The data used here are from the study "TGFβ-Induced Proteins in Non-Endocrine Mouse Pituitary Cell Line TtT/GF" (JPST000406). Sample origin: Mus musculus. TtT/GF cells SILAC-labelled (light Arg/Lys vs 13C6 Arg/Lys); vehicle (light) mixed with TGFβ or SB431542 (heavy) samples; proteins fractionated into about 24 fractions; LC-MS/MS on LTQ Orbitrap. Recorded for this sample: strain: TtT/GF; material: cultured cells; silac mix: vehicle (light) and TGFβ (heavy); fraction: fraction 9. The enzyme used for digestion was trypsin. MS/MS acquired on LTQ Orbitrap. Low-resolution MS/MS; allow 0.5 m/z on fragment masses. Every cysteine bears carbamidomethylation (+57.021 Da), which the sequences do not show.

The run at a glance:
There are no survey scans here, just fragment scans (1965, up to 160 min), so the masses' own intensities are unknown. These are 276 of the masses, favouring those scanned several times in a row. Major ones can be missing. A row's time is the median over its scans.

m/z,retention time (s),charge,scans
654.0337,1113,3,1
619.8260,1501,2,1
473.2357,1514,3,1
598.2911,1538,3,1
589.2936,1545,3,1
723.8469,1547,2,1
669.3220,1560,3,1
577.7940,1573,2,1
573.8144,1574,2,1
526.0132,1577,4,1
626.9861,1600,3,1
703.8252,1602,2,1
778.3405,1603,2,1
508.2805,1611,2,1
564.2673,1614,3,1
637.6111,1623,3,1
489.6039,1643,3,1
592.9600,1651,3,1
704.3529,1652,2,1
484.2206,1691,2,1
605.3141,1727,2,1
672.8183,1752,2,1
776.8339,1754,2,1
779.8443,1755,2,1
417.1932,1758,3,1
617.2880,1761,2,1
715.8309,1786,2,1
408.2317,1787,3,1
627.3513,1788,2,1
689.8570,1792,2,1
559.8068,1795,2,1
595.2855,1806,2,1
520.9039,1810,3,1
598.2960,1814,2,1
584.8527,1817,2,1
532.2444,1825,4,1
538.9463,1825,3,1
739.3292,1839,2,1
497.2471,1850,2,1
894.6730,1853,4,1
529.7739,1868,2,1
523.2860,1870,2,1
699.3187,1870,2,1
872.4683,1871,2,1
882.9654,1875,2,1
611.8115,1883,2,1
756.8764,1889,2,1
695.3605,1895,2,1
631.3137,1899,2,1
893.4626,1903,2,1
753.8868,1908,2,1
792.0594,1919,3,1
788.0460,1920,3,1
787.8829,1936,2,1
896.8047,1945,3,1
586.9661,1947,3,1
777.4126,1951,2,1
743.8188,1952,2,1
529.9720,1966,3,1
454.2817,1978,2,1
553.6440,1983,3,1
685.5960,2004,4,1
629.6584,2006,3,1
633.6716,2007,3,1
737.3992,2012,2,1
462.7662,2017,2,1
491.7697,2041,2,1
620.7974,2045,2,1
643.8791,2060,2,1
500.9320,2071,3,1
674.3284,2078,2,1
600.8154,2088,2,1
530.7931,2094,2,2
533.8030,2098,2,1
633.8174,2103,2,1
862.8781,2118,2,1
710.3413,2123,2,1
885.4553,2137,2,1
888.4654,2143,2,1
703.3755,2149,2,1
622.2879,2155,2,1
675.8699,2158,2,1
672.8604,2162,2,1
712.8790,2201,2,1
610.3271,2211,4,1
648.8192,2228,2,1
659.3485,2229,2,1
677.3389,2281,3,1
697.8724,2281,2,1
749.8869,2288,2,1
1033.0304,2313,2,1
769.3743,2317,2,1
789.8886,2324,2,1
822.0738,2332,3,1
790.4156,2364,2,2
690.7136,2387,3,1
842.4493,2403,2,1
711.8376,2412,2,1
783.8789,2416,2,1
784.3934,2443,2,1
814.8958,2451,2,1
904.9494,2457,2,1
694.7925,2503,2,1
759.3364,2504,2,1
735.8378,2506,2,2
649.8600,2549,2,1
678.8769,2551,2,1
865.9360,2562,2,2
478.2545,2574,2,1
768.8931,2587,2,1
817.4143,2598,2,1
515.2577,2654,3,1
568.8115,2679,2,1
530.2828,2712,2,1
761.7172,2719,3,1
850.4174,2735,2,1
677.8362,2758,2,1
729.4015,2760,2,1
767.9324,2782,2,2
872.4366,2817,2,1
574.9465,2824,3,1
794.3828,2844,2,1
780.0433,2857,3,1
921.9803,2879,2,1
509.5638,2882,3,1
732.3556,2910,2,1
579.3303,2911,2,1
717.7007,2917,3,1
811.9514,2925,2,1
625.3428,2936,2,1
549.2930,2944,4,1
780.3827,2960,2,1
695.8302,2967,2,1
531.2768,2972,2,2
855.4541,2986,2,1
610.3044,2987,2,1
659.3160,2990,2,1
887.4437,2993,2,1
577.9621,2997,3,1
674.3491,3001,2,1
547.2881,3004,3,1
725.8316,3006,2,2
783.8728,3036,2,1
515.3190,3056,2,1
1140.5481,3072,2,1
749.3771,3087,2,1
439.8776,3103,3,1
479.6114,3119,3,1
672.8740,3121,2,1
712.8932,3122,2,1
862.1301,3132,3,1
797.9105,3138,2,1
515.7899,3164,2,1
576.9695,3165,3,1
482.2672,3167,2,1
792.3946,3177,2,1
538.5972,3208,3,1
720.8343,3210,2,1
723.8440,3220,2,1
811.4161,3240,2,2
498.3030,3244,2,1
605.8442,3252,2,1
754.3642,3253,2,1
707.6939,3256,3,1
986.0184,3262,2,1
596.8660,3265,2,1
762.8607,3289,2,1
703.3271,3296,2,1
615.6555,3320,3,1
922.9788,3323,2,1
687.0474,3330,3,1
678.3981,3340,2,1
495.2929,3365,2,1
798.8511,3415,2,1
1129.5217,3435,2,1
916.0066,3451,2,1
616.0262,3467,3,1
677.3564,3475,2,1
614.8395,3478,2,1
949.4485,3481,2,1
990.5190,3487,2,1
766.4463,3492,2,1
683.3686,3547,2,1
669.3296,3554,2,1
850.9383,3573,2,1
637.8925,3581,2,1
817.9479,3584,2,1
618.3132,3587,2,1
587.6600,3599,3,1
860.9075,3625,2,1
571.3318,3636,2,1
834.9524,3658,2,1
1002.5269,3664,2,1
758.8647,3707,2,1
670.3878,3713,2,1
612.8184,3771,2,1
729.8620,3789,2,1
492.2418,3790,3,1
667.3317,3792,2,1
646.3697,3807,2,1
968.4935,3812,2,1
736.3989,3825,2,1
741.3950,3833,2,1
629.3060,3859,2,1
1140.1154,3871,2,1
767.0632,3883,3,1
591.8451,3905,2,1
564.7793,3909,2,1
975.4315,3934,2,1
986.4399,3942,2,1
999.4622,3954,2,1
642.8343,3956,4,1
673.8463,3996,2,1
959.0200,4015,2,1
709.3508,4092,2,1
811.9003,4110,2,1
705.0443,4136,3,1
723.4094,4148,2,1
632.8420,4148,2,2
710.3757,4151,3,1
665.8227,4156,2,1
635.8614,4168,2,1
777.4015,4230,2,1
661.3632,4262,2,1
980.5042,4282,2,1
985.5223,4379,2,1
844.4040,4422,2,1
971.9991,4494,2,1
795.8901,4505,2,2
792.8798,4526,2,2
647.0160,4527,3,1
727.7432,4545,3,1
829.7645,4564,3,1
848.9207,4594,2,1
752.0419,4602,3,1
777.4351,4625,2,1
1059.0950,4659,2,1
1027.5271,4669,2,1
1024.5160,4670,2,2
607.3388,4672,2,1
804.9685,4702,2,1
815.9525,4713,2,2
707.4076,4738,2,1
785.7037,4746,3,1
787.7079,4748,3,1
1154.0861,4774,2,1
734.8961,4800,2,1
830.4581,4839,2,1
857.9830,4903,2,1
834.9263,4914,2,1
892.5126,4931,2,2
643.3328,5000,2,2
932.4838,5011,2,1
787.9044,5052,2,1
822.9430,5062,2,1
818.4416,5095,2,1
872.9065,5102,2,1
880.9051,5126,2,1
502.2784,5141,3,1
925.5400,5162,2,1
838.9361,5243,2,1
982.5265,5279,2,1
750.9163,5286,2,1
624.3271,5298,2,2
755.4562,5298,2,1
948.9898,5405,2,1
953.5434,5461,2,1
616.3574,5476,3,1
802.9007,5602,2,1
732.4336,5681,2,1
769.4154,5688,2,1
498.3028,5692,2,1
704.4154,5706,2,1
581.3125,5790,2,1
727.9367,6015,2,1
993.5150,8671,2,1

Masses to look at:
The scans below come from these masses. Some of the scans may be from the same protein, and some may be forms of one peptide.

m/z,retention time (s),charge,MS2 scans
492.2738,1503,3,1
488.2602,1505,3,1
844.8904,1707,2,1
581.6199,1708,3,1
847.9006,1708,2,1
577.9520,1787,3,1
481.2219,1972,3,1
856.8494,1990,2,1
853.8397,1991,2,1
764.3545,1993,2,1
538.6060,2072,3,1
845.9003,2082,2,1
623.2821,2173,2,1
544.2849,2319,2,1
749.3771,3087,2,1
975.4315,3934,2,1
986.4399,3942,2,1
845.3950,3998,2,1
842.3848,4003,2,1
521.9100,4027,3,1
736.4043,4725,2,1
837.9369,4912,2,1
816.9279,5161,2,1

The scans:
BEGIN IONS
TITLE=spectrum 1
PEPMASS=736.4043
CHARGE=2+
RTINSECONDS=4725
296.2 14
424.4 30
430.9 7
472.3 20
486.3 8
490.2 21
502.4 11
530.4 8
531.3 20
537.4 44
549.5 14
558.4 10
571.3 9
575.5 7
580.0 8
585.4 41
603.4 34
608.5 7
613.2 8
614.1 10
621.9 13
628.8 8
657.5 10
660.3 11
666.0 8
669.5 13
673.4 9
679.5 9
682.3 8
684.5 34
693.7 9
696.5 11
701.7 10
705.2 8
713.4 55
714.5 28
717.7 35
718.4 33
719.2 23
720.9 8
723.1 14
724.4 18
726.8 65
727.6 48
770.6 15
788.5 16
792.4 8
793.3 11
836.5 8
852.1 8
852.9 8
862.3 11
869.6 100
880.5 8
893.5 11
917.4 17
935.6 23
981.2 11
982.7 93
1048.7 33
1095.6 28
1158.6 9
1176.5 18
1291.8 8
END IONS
Assigned peaks: 296.2 (y2), 424.4 (y3), 537.4 (y4), 684.5 (y5), 869.6 (y7), 982.7 (y8), 1095.6 (y9), 621.9 (y10^2+), 657.5 (y11^2+), 490.2 (b5), 603.4 (b6), 788.5 (b8), 935.6 (b9), 1048.7 (b10), 1291.8 (b12), 472.3 (b5-H2O), 585.4 (b6-H2O), 713.4 (b7-H2O), 770.6 (b8-H2O), 1158.6 (b11-H2O), 575.5 (a6), 714.5 (b7-H2O isotope)
Candidates, best first:
  TGAFLLQGFIQDR[Label:13C(6)]: 0.99

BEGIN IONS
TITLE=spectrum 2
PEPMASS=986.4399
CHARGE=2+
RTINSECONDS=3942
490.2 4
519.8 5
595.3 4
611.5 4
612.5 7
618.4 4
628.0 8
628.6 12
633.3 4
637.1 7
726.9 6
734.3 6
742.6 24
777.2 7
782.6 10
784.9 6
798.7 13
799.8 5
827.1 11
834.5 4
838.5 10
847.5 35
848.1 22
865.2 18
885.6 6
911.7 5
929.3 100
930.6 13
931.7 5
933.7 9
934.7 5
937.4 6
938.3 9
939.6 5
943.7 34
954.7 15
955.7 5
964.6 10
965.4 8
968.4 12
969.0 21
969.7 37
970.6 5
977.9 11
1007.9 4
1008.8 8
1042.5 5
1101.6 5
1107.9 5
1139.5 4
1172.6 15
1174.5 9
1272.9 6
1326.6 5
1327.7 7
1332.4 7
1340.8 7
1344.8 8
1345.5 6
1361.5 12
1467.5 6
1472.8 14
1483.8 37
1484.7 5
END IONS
Assigned peaks: 628.6 (y5), 798.7 (y7), 929.3 (y8), 1361.5 (y12), 827.1 (y14^2+), 1174.5 (b10), 1472.8 (y13-NH3), 1326.6 (b12-H2O), 799.8 (y7 isotope)
Candidates, best first:
  FGDYQCNSAMGISQM[Oxidation]LK[Label:13C(6)]: 0.55
  something else: 0.45

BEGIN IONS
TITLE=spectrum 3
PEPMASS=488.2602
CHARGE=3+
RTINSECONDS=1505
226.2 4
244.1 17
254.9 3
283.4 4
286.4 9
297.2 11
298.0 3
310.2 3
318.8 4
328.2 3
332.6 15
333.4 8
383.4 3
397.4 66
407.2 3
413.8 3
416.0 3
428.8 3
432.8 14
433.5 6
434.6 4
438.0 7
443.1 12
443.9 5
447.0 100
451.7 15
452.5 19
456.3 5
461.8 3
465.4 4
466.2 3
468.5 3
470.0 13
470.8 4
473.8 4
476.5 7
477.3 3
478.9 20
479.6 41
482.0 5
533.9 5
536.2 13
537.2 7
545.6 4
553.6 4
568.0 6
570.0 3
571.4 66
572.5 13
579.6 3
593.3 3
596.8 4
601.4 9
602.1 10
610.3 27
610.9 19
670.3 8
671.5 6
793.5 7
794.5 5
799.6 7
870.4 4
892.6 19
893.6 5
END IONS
Assigned peaks: 244.1 (y2), 571.4 (y5), 286.4 (y5^2+), 670.3 (y6), 799.6 (y7), 870.4 (y8), 536.2 (b4), 593.3 (b5), 297.2 (b5^2+), 332.6 (b6^2+), 793.5 (b7), 397.4 (b7^2+), 892.6 (b8), 447.0 (b8^2+), 610.3 (b11^2+), 601.4 (b11-H2O^2+), 572.5 (y5 isotope), 794.5 (b7 isotope), 893.6 (b8 isotope)
Candidates, best first:
  LREHGAEVPTEPK: 0.99

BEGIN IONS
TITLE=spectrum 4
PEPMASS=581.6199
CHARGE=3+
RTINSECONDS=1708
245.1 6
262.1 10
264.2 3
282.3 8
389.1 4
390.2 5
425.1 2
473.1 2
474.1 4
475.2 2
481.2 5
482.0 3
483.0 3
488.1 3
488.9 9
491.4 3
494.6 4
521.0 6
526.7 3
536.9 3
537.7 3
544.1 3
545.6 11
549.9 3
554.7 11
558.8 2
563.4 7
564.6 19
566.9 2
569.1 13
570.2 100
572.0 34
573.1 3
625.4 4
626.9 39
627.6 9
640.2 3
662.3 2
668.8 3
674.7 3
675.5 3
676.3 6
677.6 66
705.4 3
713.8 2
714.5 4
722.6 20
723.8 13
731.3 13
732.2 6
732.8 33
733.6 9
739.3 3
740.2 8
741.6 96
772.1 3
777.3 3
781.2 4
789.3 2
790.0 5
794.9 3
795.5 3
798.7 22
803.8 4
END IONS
Assigned peaks: 282.3 (y2), 640.2 (y6), 777.3 (y7), 545.6 (y10^2+), 626.9 (y11^2+), 677.6 (y12^2+), 741.6 (y13^2+), 798.7 (y14^2+), 262.1 (b2), 390.2 (b3), 731.3 (b13^2+), 572.0 (b10-H2O^2+), 722.6 (b13-H2O^2+)
Candidates, best first:
  FNQTYQLAHGTAEEK[Label:13C(6)]: 0.99

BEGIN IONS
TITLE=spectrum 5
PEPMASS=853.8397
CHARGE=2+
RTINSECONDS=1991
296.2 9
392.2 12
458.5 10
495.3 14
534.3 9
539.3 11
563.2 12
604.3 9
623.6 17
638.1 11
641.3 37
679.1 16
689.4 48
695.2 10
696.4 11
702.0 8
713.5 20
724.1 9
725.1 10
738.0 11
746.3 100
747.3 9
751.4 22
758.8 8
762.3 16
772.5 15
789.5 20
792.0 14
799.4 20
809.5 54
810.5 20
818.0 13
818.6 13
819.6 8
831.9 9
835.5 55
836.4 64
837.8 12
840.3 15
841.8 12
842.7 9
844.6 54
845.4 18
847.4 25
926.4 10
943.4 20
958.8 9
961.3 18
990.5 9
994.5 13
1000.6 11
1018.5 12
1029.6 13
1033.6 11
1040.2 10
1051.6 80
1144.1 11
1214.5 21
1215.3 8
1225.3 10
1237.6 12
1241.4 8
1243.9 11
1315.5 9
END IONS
Assigned peaks: 689.4 (y5), 746.3 (y6), 847.4 (y7), 994.5 (y8), 1051.6 (y9), 1214.5 (y10), 1315.5 (y11), 392.2 (b3), 961.3 (b8), 1018.5 (b9), 638.1 (b5-H2O), 695.2 (b6-H2O), 943.4 (b8-H2O), 844.6 (precursor-H2O^2+), 747.3 (y6 isotope), 1215.3 (y10 isotope)
Candidates, best first:
  CACTYGFTGPQCER: 0.99

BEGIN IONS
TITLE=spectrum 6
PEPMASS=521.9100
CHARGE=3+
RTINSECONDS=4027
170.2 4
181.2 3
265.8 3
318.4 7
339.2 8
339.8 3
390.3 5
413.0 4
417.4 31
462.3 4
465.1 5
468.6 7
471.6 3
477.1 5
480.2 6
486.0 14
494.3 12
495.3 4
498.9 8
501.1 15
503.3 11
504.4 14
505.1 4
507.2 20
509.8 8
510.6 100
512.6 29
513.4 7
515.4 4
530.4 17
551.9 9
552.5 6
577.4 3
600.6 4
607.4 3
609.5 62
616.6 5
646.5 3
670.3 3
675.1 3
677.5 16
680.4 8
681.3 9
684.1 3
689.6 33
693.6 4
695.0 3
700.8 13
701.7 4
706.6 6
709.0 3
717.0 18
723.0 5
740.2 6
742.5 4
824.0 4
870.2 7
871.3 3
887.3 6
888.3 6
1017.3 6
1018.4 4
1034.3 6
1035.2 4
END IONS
Assigned peaks: 181.2 (y1), 318.4 (y2), 417.4 (y3), 530.4 (y4), 677.5 (y5), 413.0 (y6^2+), 494.3 (y7^2+), 551.9 (y8^2+), 609.5 (y9^2+), 689.6 (y10^2+), 462.3 (b3), 577.4 (b4), 740.2 (b5), 887.3 (b6), 1034.3 (b7), 680.4 (y10-H2O^2+), 1035.2 (b7 isotope)
Candidates, best first:
  WCDDYFFIVHR[Label:13C(6)]: 0.99

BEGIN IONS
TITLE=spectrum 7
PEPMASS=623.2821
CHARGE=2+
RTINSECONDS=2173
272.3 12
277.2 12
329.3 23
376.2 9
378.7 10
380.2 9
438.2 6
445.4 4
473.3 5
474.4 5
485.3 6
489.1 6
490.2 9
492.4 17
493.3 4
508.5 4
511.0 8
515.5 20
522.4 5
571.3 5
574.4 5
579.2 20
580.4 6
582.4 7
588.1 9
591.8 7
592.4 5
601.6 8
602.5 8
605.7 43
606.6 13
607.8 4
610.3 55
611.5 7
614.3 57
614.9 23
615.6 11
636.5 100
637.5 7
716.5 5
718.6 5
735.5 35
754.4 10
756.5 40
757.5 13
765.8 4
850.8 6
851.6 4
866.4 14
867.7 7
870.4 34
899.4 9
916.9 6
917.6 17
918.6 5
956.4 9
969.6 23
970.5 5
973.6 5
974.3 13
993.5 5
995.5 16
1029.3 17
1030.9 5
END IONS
Assigned peaks: 272.3 (y2), 329.3 (y3), 492.4 (y4), 579.2 (y5), 636.5 (y6), 735.5 (y7), 866.4 (y8), 1029.3 (y9), 515.5 (y9^2+), 380.2 (b3), 610.3 (b5), 754.4 (b7), 917.6 (b8), 974.3 (b9), 718.6 (y7-NH3), 592.4 (b5-H2O), 899.4 (b8-H2O), 956.4 (b9-H2O), 582.4 (a5), 614.3 (precursor-H2O^2+), 580.4 (y5 isotope), 611.5 (b5 isotope), 637.5 (y6 isotope), 918.6 (b8 isotope)
Candidates, best first:
  TDYMVGSYGPR: 0.99

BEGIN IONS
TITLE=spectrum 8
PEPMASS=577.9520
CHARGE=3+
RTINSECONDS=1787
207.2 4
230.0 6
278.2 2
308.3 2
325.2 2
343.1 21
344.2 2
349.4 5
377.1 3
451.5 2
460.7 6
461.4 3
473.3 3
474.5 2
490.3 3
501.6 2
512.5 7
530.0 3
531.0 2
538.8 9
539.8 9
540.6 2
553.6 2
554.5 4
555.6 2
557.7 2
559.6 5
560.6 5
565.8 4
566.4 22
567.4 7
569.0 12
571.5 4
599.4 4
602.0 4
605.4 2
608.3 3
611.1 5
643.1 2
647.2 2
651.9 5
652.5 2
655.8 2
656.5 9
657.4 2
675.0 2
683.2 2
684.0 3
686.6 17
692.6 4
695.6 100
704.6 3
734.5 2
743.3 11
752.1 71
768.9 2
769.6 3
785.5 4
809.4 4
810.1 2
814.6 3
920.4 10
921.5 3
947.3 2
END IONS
Assigned peaks: 349.4 (y3), 512.5 (y4), 599.4 (y5), 656.5 (y6), 785.5 (y7), 539.8 (y10^2+), 651.9 (y12^2+), 695.6 (y13^2+), 752.1 (y14^2+), 230.0 (b2), 343.1 (b3), 538.8 (b10^2+), 611.1 (b12^2+), 692.6 (b13^2+), 686.6 (y13-H2O^2+), 743.3 (y14-H2O^2+ or y14-NH3^2+), 657.4 (y6 isotope)
Candidates, best first:
  NDISSHPPVEGSYAPR[Label:13C(6)]: 0.99

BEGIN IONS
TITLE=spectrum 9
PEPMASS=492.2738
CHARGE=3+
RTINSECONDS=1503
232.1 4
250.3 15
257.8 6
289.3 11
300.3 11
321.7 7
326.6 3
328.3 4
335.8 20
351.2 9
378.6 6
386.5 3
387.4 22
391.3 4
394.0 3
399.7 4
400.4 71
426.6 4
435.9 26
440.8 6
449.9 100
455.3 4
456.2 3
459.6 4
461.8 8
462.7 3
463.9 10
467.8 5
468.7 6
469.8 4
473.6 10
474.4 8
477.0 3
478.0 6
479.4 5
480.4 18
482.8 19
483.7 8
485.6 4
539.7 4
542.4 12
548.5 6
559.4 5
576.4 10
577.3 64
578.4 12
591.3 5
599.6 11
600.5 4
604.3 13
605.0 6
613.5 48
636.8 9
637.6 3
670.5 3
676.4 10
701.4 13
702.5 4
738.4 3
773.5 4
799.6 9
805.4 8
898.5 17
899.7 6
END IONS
Assigned peaks: 250.3 (y2), 480.4 (y4), 577.3 (y5), 289.3 (y5^2+), 676.4 (y6), 805.4 (y7), 542.4 (b4), 599.6 (b5), 670.5 (b6), 335.8 (b6^2+), 799.6 (b7), 400.4 (b7^2+), 898.5 (b8), 449.9 (b8^2+), 613.5 (b11^2+), 559.4 (y5-H2O), 387.4 (b3-H2O), 604.3 (b11-H2O^2+), 300.3 (b5^2+ or b8^3+), 578.4 (y5 isotope)
Candidates, best first:
  LR[Label:13C(6)]EHGAEVPTEPK[Label:13C(6)]: 0.99

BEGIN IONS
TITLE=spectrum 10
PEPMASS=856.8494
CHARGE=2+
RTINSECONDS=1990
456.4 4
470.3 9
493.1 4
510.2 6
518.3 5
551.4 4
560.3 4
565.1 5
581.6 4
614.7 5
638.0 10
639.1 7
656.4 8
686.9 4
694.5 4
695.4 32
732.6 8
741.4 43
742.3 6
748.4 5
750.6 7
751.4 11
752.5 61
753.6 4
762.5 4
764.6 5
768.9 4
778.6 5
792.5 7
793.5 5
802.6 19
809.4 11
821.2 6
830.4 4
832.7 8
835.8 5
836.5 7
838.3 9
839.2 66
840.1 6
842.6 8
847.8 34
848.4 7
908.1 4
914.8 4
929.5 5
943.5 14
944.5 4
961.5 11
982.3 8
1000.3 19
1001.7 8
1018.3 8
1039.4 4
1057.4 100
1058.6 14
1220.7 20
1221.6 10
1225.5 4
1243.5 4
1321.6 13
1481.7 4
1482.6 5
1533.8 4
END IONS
Compared with scan 5, this peptide measures about 6.02 Da heavier. Recurring here: that scan's b8 and b9. Moved by the same mass: scan 5's y5 to 695.4, y6 to 752.5, y9 to 1057.4, y10 to 1220.7, y11 to 1321.6.
Assigned peaks: 470.3 (y3), 695.4 (y5), 752.5 (y6), 1057.4 (y9), 1220.7 (y10), 1321.6 (y11), 1481.7 (y12), 741.4 (y12^2+), 493.1 (b4), 656.4 (b5), 961.5 (b8), 1018.3 (b9), 1243.5 (b11), 836.5 (y7-NH3), 1039.4 (y9-H2O), 943.5 (b8-H2O), 1225.5 (b11-H2O), 1000.3 (b9-H2O or y8), 847.8 (precursor-H2O^2+), 753.6 (y6 isotope), 944.5 (b8-H2O isotope), 1221.6 (y10 isotope)
Candidates, best first:
  CACTYGFTGPQCER[Label:13C(6)]: 0.99

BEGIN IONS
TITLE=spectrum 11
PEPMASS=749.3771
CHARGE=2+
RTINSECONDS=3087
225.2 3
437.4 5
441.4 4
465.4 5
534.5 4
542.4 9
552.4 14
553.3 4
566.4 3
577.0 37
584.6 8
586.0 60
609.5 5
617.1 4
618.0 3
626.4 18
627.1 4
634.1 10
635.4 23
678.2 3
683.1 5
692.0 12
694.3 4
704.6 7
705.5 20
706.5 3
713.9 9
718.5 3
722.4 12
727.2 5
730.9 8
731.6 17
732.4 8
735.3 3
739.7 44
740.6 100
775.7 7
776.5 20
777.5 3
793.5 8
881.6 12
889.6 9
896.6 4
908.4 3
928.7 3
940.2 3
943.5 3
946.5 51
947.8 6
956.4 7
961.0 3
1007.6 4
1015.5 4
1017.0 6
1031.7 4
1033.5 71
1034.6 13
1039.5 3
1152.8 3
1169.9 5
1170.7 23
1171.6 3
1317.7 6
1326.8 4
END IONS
Assigned peaks: 441.4 (y3), 542.4 (y4), 705.5 (y5), 776.5 (y6), 889.6 (y7), 946.5 (y8), 1033.5 (y9), 1170.7 (y10), 586.0 (y10^2+), 635.4 (y11^2+), 692.0 (y12^2+), 465.4 (b4), 552.4 (b5), 609.5 (b6), 722.4 (b7), 793.5 (b8), 956.4 (b9), 1317.7 (b12), 1015.5 (y9-H2O), 1152.8 (y10-H2O), 577.0 (y10-H2O^2+), 626.4 (y11-H2O^2+), 534.5 (b5-H2O), 1039.5 (b10-H2O), 437.4 (a4), 740.6 (precursor-H2O^2+), 553.3 (b5 isotope), 706.5 (y5 isotope), 777.5 (y6 isotope), 1034.6 (y9 isotope), 1171.6 (y10 isotope)
Candidates, best first:
  DIVHSGLAYTMER[Label:13C(6)]: 0.99

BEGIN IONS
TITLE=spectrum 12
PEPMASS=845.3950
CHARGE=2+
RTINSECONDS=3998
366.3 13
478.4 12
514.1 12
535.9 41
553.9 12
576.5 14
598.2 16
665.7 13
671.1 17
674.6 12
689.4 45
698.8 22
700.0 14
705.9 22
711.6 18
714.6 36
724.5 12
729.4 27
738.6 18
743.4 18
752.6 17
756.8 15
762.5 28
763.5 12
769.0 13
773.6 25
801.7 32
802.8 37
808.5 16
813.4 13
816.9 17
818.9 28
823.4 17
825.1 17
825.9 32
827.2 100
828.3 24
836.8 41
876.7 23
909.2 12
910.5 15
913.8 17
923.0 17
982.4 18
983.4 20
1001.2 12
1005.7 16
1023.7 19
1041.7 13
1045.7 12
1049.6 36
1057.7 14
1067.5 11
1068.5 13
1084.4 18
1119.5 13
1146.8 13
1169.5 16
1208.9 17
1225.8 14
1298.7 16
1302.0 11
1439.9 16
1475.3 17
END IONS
Assigned peaks: 535.9 (y4), 724.5 (y6), 910.5 (y8), 1057.7 (y9), 738.6 (y13^2+), 1067.5 (b10), 1049.6 (b10-H2O), 836.8 (precursor-H2O^2+)
Candidates, best first:
  TLSSMIM[Oxidation]ADTSGYYK[Label:13C(6)]: 0.75
  TLSSM[Oxidation]IMADTSGYYK[Label:13C(6)]: 0.25
The fragments leave the site open.

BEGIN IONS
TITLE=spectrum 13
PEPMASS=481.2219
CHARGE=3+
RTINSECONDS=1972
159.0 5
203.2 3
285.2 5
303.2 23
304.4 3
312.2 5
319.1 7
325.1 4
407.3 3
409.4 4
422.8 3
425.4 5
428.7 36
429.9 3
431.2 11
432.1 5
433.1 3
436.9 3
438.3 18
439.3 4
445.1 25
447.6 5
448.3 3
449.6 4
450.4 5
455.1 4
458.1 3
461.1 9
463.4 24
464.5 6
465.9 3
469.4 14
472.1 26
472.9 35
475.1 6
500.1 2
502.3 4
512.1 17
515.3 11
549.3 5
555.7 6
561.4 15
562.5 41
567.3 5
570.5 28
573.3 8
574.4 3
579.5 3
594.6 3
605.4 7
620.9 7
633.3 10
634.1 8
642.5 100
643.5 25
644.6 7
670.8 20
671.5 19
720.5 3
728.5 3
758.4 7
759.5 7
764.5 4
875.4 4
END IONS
Assigned peaks: 303.2 (y2), 515.3 (y4), 875.4 (y7), 438.3 (y7^2+), 512.1 (y8^2+), 562.5 (y9^2+), 642.5 (y10^2+), 428.7 (y10^3+), 670.8 (y11^2+), 159.0 (b2), 319.1 (b3), 567.3 (b5), 570.5 (b10^2+), 285.2 (y2-H2O), 549.3 (b5-H2O), 561.4 (b10-H2O^2+)
Candidates, best first:
  TGCTFPEK[Label:13C(6)]PDFH: 0.99

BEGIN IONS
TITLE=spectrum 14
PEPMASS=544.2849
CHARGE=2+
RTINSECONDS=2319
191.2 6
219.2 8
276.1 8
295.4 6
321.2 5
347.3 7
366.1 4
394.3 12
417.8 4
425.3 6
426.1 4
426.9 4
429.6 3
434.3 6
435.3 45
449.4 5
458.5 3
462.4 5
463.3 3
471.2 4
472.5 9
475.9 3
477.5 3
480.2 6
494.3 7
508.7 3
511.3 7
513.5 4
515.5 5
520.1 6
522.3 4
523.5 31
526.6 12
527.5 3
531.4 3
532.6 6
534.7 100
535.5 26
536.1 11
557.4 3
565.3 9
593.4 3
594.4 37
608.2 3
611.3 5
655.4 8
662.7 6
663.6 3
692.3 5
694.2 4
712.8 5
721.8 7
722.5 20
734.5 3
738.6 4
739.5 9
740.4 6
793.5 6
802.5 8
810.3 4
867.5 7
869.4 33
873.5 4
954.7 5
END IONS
Assigned peaks: 295.4 (y2), 394.3 (y3), 523.5 (y4), 594.4 (y5), 722.5 (y6), 869.4 (y7), 435.3 (y7^2+), 219.2 (b2), 494.3 (b4), 565.3 (b5), 793.5 (b7), 191.2 (a2), 535.5 (precursor-H2O^2+)
Candidates, best first:
  FAFQAEVNR[Label:13C(6)]: 0.99

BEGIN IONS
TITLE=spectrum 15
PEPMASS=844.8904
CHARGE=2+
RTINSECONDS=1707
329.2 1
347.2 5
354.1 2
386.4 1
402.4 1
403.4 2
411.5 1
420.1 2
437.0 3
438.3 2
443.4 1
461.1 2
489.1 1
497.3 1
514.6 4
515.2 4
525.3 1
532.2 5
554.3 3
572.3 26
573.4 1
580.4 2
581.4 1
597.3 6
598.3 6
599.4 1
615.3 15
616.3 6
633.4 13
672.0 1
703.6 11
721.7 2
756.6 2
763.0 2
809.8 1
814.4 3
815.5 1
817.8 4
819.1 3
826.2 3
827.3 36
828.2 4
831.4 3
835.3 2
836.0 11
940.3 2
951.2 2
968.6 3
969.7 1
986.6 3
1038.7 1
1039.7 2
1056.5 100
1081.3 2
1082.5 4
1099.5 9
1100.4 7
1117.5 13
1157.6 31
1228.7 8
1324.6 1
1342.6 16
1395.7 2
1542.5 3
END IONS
Assigned peaks: 572.3 (y5), 703.6 (y6), 831.4 (y7), 1056.5 (y9), 1157.6 (y10), 1228.7 (y11), 461.1 (b4), 532.2 (b5), 633.4 (b6), 986.6 (b9), 1117.5 (b10), 554.3 (y5-H2O), 814.4 (y7-NH3), 515.2 (b5-NH3), 968.6 (b9-H2O), 1099.5 (b10-H2O), 1395.7 (b13-H2O), 1342.6 (y12 or b12), 836.0 (precursor-H2O^2+), 573.4 (y5 isotope), 815.5 (y7-NH3 isotope), 969.7 (b9-H2O isotope)
Candidates, best first:
  CSVNATPQQMPQAEK: 0.99

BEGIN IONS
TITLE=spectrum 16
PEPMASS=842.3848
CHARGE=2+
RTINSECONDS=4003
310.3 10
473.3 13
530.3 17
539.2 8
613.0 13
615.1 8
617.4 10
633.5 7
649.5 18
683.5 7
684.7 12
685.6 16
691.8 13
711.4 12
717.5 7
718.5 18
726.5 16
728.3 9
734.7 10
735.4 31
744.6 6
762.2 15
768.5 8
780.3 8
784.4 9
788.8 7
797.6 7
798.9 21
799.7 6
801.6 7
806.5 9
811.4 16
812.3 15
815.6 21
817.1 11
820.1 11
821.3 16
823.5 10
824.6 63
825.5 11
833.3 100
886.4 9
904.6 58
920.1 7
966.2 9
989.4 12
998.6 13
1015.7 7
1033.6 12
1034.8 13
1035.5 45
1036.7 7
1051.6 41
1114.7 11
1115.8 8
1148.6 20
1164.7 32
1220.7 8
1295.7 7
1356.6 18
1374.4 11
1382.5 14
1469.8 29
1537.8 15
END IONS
Assigned peaks: 310.3 (y2), 473.3 (y3), 530.3 (y4), 617.4 (y5), 718.5 (y6), 904.6 (y8), 1051.6 (y9), 1164.7 (y10), 1295.7 (y11), 1469.8 (y13), 735.4 (y13^2+), 633.5 (b6), 780.3 (b7), 1537.8 (b14), 1033.6 (y9-H2O), 726.5 (y13-H2O^2+), 823.5 (a8)
Candidates, best first:
  TLSSMIM[Oxidation]ADTSGYYK: 0.50
  TLSSM[Oxidation]IMADTSGYYK: 0.50
The fragments leave the site open.

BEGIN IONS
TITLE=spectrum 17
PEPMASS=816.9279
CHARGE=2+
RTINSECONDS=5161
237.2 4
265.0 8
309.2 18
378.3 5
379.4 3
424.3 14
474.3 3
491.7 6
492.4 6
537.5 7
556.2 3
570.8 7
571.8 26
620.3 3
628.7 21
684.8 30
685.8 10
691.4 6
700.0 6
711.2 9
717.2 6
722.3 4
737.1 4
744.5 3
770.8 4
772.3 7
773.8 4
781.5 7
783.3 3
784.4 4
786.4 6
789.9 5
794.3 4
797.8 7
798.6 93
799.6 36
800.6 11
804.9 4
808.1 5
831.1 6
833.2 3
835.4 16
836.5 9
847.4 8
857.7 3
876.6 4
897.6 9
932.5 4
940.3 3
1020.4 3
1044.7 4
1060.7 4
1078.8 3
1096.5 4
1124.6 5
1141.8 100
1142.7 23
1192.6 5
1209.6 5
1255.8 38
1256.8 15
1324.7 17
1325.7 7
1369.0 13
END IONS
Assigned peaks: 309.2 (y2), 424.3 (y3), 537.5 (y4), 798.6 (y6), 897.6 (y7), 1044.7 (y8), 1141.8 (y9), 571.8 (y9^2+), 1255.8 (y10), 628.7 (y10^2+), 1369.0 (y11), 378.3 (b3), 492.4 (b4), 835.4 (b7), 1096.5 (b9), 1209.6 (b10), 1324.7 (b11), 781.5 (y6-NH3), 1124.6 (y9-NH3), 474.3 (b4-H2O), 932.5 (b8-NH3), 1078.8 (b9-H2O), 1192.6 (b10-NH3), 237.2 (a2), 684.8 (y11^2+ or y5), 808.1 (precursor-H2O^2+), 799.6 (y6 isotope), 836.5 (b7 isotope), 1142.7 (y9 isotope), 1256.8 (y10 isotope), 1325.7 (b11 isotope)
Candidates, best first:
  TYINPFVNFLDQR[Label:13C(6)]: 0.99

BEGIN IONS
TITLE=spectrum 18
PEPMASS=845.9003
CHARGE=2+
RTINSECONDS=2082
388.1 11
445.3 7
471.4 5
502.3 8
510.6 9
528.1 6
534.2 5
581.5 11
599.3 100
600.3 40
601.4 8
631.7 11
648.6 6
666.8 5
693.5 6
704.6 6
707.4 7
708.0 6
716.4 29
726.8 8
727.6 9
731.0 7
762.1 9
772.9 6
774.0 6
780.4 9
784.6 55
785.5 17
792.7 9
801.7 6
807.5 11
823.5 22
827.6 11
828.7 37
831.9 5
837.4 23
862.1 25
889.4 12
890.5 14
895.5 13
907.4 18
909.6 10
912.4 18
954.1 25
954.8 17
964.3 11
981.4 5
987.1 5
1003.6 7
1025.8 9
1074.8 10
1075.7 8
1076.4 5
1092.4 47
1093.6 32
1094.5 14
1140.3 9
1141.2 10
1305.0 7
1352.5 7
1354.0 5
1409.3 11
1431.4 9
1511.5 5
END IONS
Assigned peaks: 502.3 (y4), 599.3 (y5), 784.6 (y7), 912.4 (y8), 1025.8 (y9), 1140.3 (y10), 716.4 (y12^2+), 780.4 (y13^2+), 388.1 (b3), 907.4 (b7), 964.3 (b8), 1092.4 (b9), 1352.5 (b11), 707.4 (y12-H2O^2+), 534.2 (b4-NH3), 889.4 (b7-H2O), 600.3 (y5 isotope), 785.5 (y7 isotope), 1093.6 (b9 isotope)
Candidates, best first:
  MQQYDLQGQPYGTR[Label:13C(6)]: 0.99

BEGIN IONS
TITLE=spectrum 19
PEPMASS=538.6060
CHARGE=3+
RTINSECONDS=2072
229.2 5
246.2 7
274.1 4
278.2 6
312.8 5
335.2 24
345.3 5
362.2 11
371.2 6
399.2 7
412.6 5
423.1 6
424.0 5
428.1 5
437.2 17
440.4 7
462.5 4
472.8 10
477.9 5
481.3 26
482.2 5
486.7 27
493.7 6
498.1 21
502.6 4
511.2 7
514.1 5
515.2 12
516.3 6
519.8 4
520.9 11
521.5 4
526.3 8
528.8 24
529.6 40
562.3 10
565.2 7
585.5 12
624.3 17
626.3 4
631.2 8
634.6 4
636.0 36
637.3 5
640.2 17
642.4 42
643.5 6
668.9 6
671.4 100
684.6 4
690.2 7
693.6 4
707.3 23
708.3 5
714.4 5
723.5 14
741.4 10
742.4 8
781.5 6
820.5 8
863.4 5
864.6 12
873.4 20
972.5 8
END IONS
Assigned peaks: 278.2 (y2), 335.2 (y3), 498.1 (y4), 585.5 (y5), 642.4 (y6), 741.4 (y7), 371.2 (y7^2+), 626.3 (y11^2+), 229.2 (b2), 873.4 (b7), 972.5 (b8), 486.7 (b8^2+), 515.2 (b9^2+), 640.2 (b11^2+), 668.9 (b12^2+), 481.3 (y4-NH3), 624.3 (y6-H2O), 362.2 (y7-H2O^2+), 345.3 (b3-H2O), 562.3 (b5-NH3), 437.2 (b7^2+ or y8^2+), 482.2 (y4-NH3 isotope), 643.5 (y6 isotope)
Candidates, best first:
  IDK[Label:13C(6)]TDYMVGSYGPR[Label:13C(6)]: 0.99

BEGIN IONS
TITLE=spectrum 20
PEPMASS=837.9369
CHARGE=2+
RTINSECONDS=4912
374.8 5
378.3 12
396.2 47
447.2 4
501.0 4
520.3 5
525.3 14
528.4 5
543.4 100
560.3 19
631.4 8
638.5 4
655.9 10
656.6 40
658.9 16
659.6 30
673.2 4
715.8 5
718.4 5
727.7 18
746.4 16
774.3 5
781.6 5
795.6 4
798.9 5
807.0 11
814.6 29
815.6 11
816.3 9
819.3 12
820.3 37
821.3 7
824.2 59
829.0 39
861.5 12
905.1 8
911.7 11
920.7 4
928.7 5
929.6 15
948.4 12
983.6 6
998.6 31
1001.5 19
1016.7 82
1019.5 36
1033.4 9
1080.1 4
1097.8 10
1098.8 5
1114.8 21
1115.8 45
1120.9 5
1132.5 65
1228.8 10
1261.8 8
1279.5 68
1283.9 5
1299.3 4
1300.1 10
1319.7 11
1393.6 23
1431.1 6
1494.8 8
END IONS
Assigned peaks: 396.2 (y3), 543.4 (y4), 656.6 (y5), 727.7 (y6), 814.6 (y7), 929.6 (y8), 1016.7 (y9), 1115.8 (y10), 1228.8 (y11), 447.2 (b4), 560.3 (b5), 659.6 (b6), 746.4 (b7), 861.5 (b8), 948.4 (b9), 1019.5 (b10), 1132.5 (b11), 1279.5 (b12), 1393.6 (b13), 1494.8 (b14), 378.3 (y3-H2O), 525.3 (y4-H2O), 638.5 (y5-H2O), 1001.5 (b10-H2O), 1114.8 (b11-H2O), 1261.8 (b12-H2O), 631.4 (a6), 718.4 (a7), 829.0 (precursor-H2O^2+), 815.6 (y7 isotope)
Candidates, best first:
  MLMALVSDSALFNTR[Label:13C(6)]: 0.99

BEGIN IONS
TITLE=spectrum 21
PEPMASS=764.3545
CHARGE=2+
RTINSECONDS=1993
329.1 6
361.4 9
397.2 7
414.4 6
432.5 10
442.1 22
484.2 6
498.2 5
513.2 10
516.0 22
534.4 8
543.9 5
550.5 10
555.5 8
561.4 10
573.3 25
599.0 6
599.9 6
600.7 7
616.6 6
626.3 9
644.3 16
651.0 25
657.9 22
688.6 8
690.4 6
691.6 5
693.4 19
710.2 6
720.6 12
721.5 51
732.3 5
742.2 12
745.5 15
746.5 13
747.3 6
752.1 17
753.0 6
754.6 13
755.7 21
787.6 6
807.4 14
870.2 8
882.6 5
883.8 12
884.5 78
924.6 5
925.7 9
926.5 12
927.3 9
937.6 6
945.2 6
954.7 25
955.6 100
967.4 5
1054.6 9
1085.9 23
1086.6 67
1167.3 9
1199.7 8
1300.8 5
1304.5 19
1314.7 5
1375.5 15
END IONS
Assigned peaks: 361.4 (y3), 432.5 (y4), 561.4 (y5), 721.5 (y6), 884.5 (y7), 955.6 (y8), 1086.6 (y9), 543.9 (y9^2+), 1199.7 (y10), 1314.7 (y11), 657.9 (y11^2+), 693.4 (y12^2+), 329.1 (b4), 442.1 (b5), 573.3 (b6), 644.3 (b7), 807.4 (b8), 967.4 (b9), 1167.3 (b11), 1304.5 (b12), 1375.5 (b13), 937.6 (y8-H2O), 626.3 (b7-H2O)
Candidates, best first:
  AAADLMAYCEAHAK[Label:13C(6)]: 0.99

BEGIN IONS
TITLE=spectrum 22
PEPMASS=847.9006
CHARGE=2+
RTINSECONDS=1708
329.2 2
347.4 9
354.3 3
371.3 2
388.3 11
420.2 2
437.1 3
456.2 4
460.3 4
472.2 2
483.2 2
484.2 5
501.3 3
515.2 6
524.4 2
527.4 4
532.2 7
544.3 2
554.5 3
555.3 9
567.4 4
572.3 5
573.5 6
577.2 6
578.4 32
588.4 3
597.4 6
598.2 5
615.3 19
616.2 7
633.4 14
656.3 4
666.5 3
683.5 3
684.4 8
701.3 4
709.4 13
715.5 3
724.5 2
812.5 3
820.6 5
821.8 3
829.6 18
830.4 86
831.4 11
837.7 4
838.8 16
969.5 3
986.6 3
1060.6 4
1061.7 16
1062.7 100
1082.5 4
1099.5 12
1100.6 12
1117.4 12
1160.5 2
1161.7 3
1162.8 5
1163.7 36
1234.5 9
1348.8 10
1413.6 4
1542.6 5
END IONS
Relative to scan 15, this peptide measures about 6.02 Da heavier. Shared peaks include scan 15's b6, b9 and b10. Shifted by that mass: scan 15's y5 to 578.4, y6 to 709.4, y9 to 1062.7, y10 to 1163.7, y11 to 1234.5.
Assigned peaks: 578.4 (y5), 709.4 (y6), 1062.7 (y9), 1163.7 (y10), 1234.5 (y11), 1348.8 (y12), 724.5 (y13^2+), 347.4 (b3), 633.4 (b6), 986.6 (b9), 1117.4 (b10), 1413.6 (b13), 1542.6 (b14), 329.2 (b3-H2O), 515.2 (b5-NH3), 615.3 (b6-H2O), 969.5 (b9-NH3), 1099.5 (b10-H2O), 1100.6 (b10-NH3), 830.4 (a8), 838.8 (precursor-H2O^2+)
Candidates, best first:
  CSVNATPQQMPQAEK[Label:13C(6)]: 0.99

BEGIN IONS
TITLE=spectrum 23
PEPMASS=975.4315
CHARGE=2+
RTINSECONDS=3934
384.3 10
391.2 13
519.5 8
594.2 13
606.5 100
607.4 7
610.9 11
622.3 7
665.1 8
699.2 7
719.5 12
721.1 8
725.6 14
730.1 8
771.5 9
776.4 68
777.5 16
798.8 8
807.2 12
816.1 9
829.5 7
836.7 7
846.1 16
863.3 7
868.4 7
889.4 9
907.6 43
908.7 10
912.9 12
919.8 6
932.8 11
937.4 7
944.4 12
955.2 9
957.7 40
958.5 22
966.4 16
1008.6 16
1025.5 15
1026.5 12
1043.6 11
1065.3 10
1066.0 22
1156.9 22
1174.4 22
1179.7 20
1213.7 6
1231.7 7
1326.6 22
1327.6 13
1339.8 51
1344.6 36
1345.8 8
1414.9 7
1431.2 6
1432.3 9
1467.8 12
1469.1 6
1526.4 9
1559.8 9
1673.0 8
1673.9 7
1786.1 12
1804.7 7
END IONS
Assigned peaks: 391.2 (y3), 519.5 (y4), 606.5 (y5), 719.5 (y6), 776.4 (y7), 907.6 (y8), 1179.7 (y11), 1339.8 (y12), 1467.8 (y13), 816.1 (y14^2+), 771.5 (b6), 1043.6 (b9), 1174.4 (b10), 1231.7 (b11), 1344.6 (b12), 1559.8 (b14), 725.6 (y13-H2O^2+), 807.2 (y14-H2O^2+), 594.2 (b5-NH3), 868.4 (b7-NH3), 1025.5 (b9-H2O), 1213.7 (b11-H2O), 1326.6 (b12-H2O), 1673.0 (b15-H2O), 966.4 (precursor-H2O^2+), 607.4 (y5 isotope), 777.5 (y7 isotope), 908.7 (y8 isotope)
Candidates, best first:
  FGDYQCNSAMGISQMLK: 0.99

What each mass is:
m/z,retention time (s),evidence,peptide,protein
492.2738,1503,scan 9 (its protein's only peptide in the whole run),LR[Label:13C(6)]EHGAEVPTEPK[Label:13C(6)],Ehbp1l1 (rests on one peptide)
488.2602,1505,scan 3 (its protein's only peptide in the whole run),LREHGAEVPTEPK,Ehbp1l1 (rests on one peptide)
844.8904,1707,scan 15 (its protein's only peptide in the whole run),CSVNATPQQMPQAEK,Pitrm1 (rests on one peptide)
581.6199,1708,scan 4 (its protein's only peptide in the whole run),FNQTYQLAHGTAEEK[Label:13C(6)],Ttll12 (rests on one peptide)
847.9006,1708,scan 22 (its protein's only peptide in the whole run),CSVNATPQQMPQAEK[Label:13C(6)],Pitrm1 (rests on one peptide)
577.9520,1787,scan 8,NDISSHPPVEGSYAPR[Label:13C(6)],Snd1
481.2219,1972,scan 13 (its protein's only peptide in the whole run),TGCTFPEK[Label:13C(6)]PDFH,Adk (rests on one peptide)
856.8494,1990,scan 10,CACTYGFTGPQCER[Label:13C(6)],Fbn1
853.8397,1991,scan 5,CACTYGFTGPQCER,Fbn1
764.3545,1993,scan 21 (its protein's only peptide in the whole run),AAADLMAYCEAHAK[Label:13C(6)],Gng2 (rests on one peptide)
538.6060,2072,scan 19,IDK[Label:13C(6)]TDYMVGSYGPR[Label:13C(6)],Arhgdia
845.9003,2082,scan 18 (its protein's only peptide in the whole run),MQQYDLQGQPYGTR[Label:13C(6)],Ncln (rests on one peptide)
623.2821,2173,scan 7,TDYMVGSYGPR,Arhgdia
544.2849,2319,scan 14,FAFQAEVNR[Label:13C(6)],Hsp90b1
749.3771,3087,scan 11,DIVHSGLAYTMER[Label:13C(6)],Glud1
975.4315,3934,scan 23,FGDYQCNSAMGISQMLK,Rars1
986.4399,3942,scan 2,FGDYQCNSAMGISQM[Oxidation]LK[Label:13C(6)] (uncertain),"Rars1, if the peptide is right"
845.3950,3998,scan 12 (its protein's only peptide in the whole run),TLSSMIM[Oxidation]ADTSGYYK[Label:13C(6)] (site uncertain),Anxa8 (rests on one peptide)
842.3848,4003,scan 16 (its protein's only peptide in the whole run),TLSSMIM[Oxidation]ADTSGYYK (site uncertain),Anxa8 (rests on one peptide)
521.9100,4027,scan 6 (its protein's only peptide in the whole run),WCDDYFFIVHR[Label:13C(6)],Cpox (rests on one peptide)
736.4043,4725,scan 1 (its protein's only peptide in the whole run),TGAFLLQGFIQDR[Label:13C(6)],Bax (rests on one peptide)
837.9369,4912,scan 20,MLMALVSDSALFNTR[Label:13C(6)],Pla2g4a
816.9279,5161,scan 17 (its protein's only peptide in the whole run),TYINPFVNFLDQR[Label:13C(6)],Sec24a (rests on one peptide)

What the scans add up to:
- Scans 7 and 19: 2 peptides of Rho GDP-dissociation inhibitor 1 (Arhgdia, Q99PT1). These scans cover residues 139-152 of its 204 residues.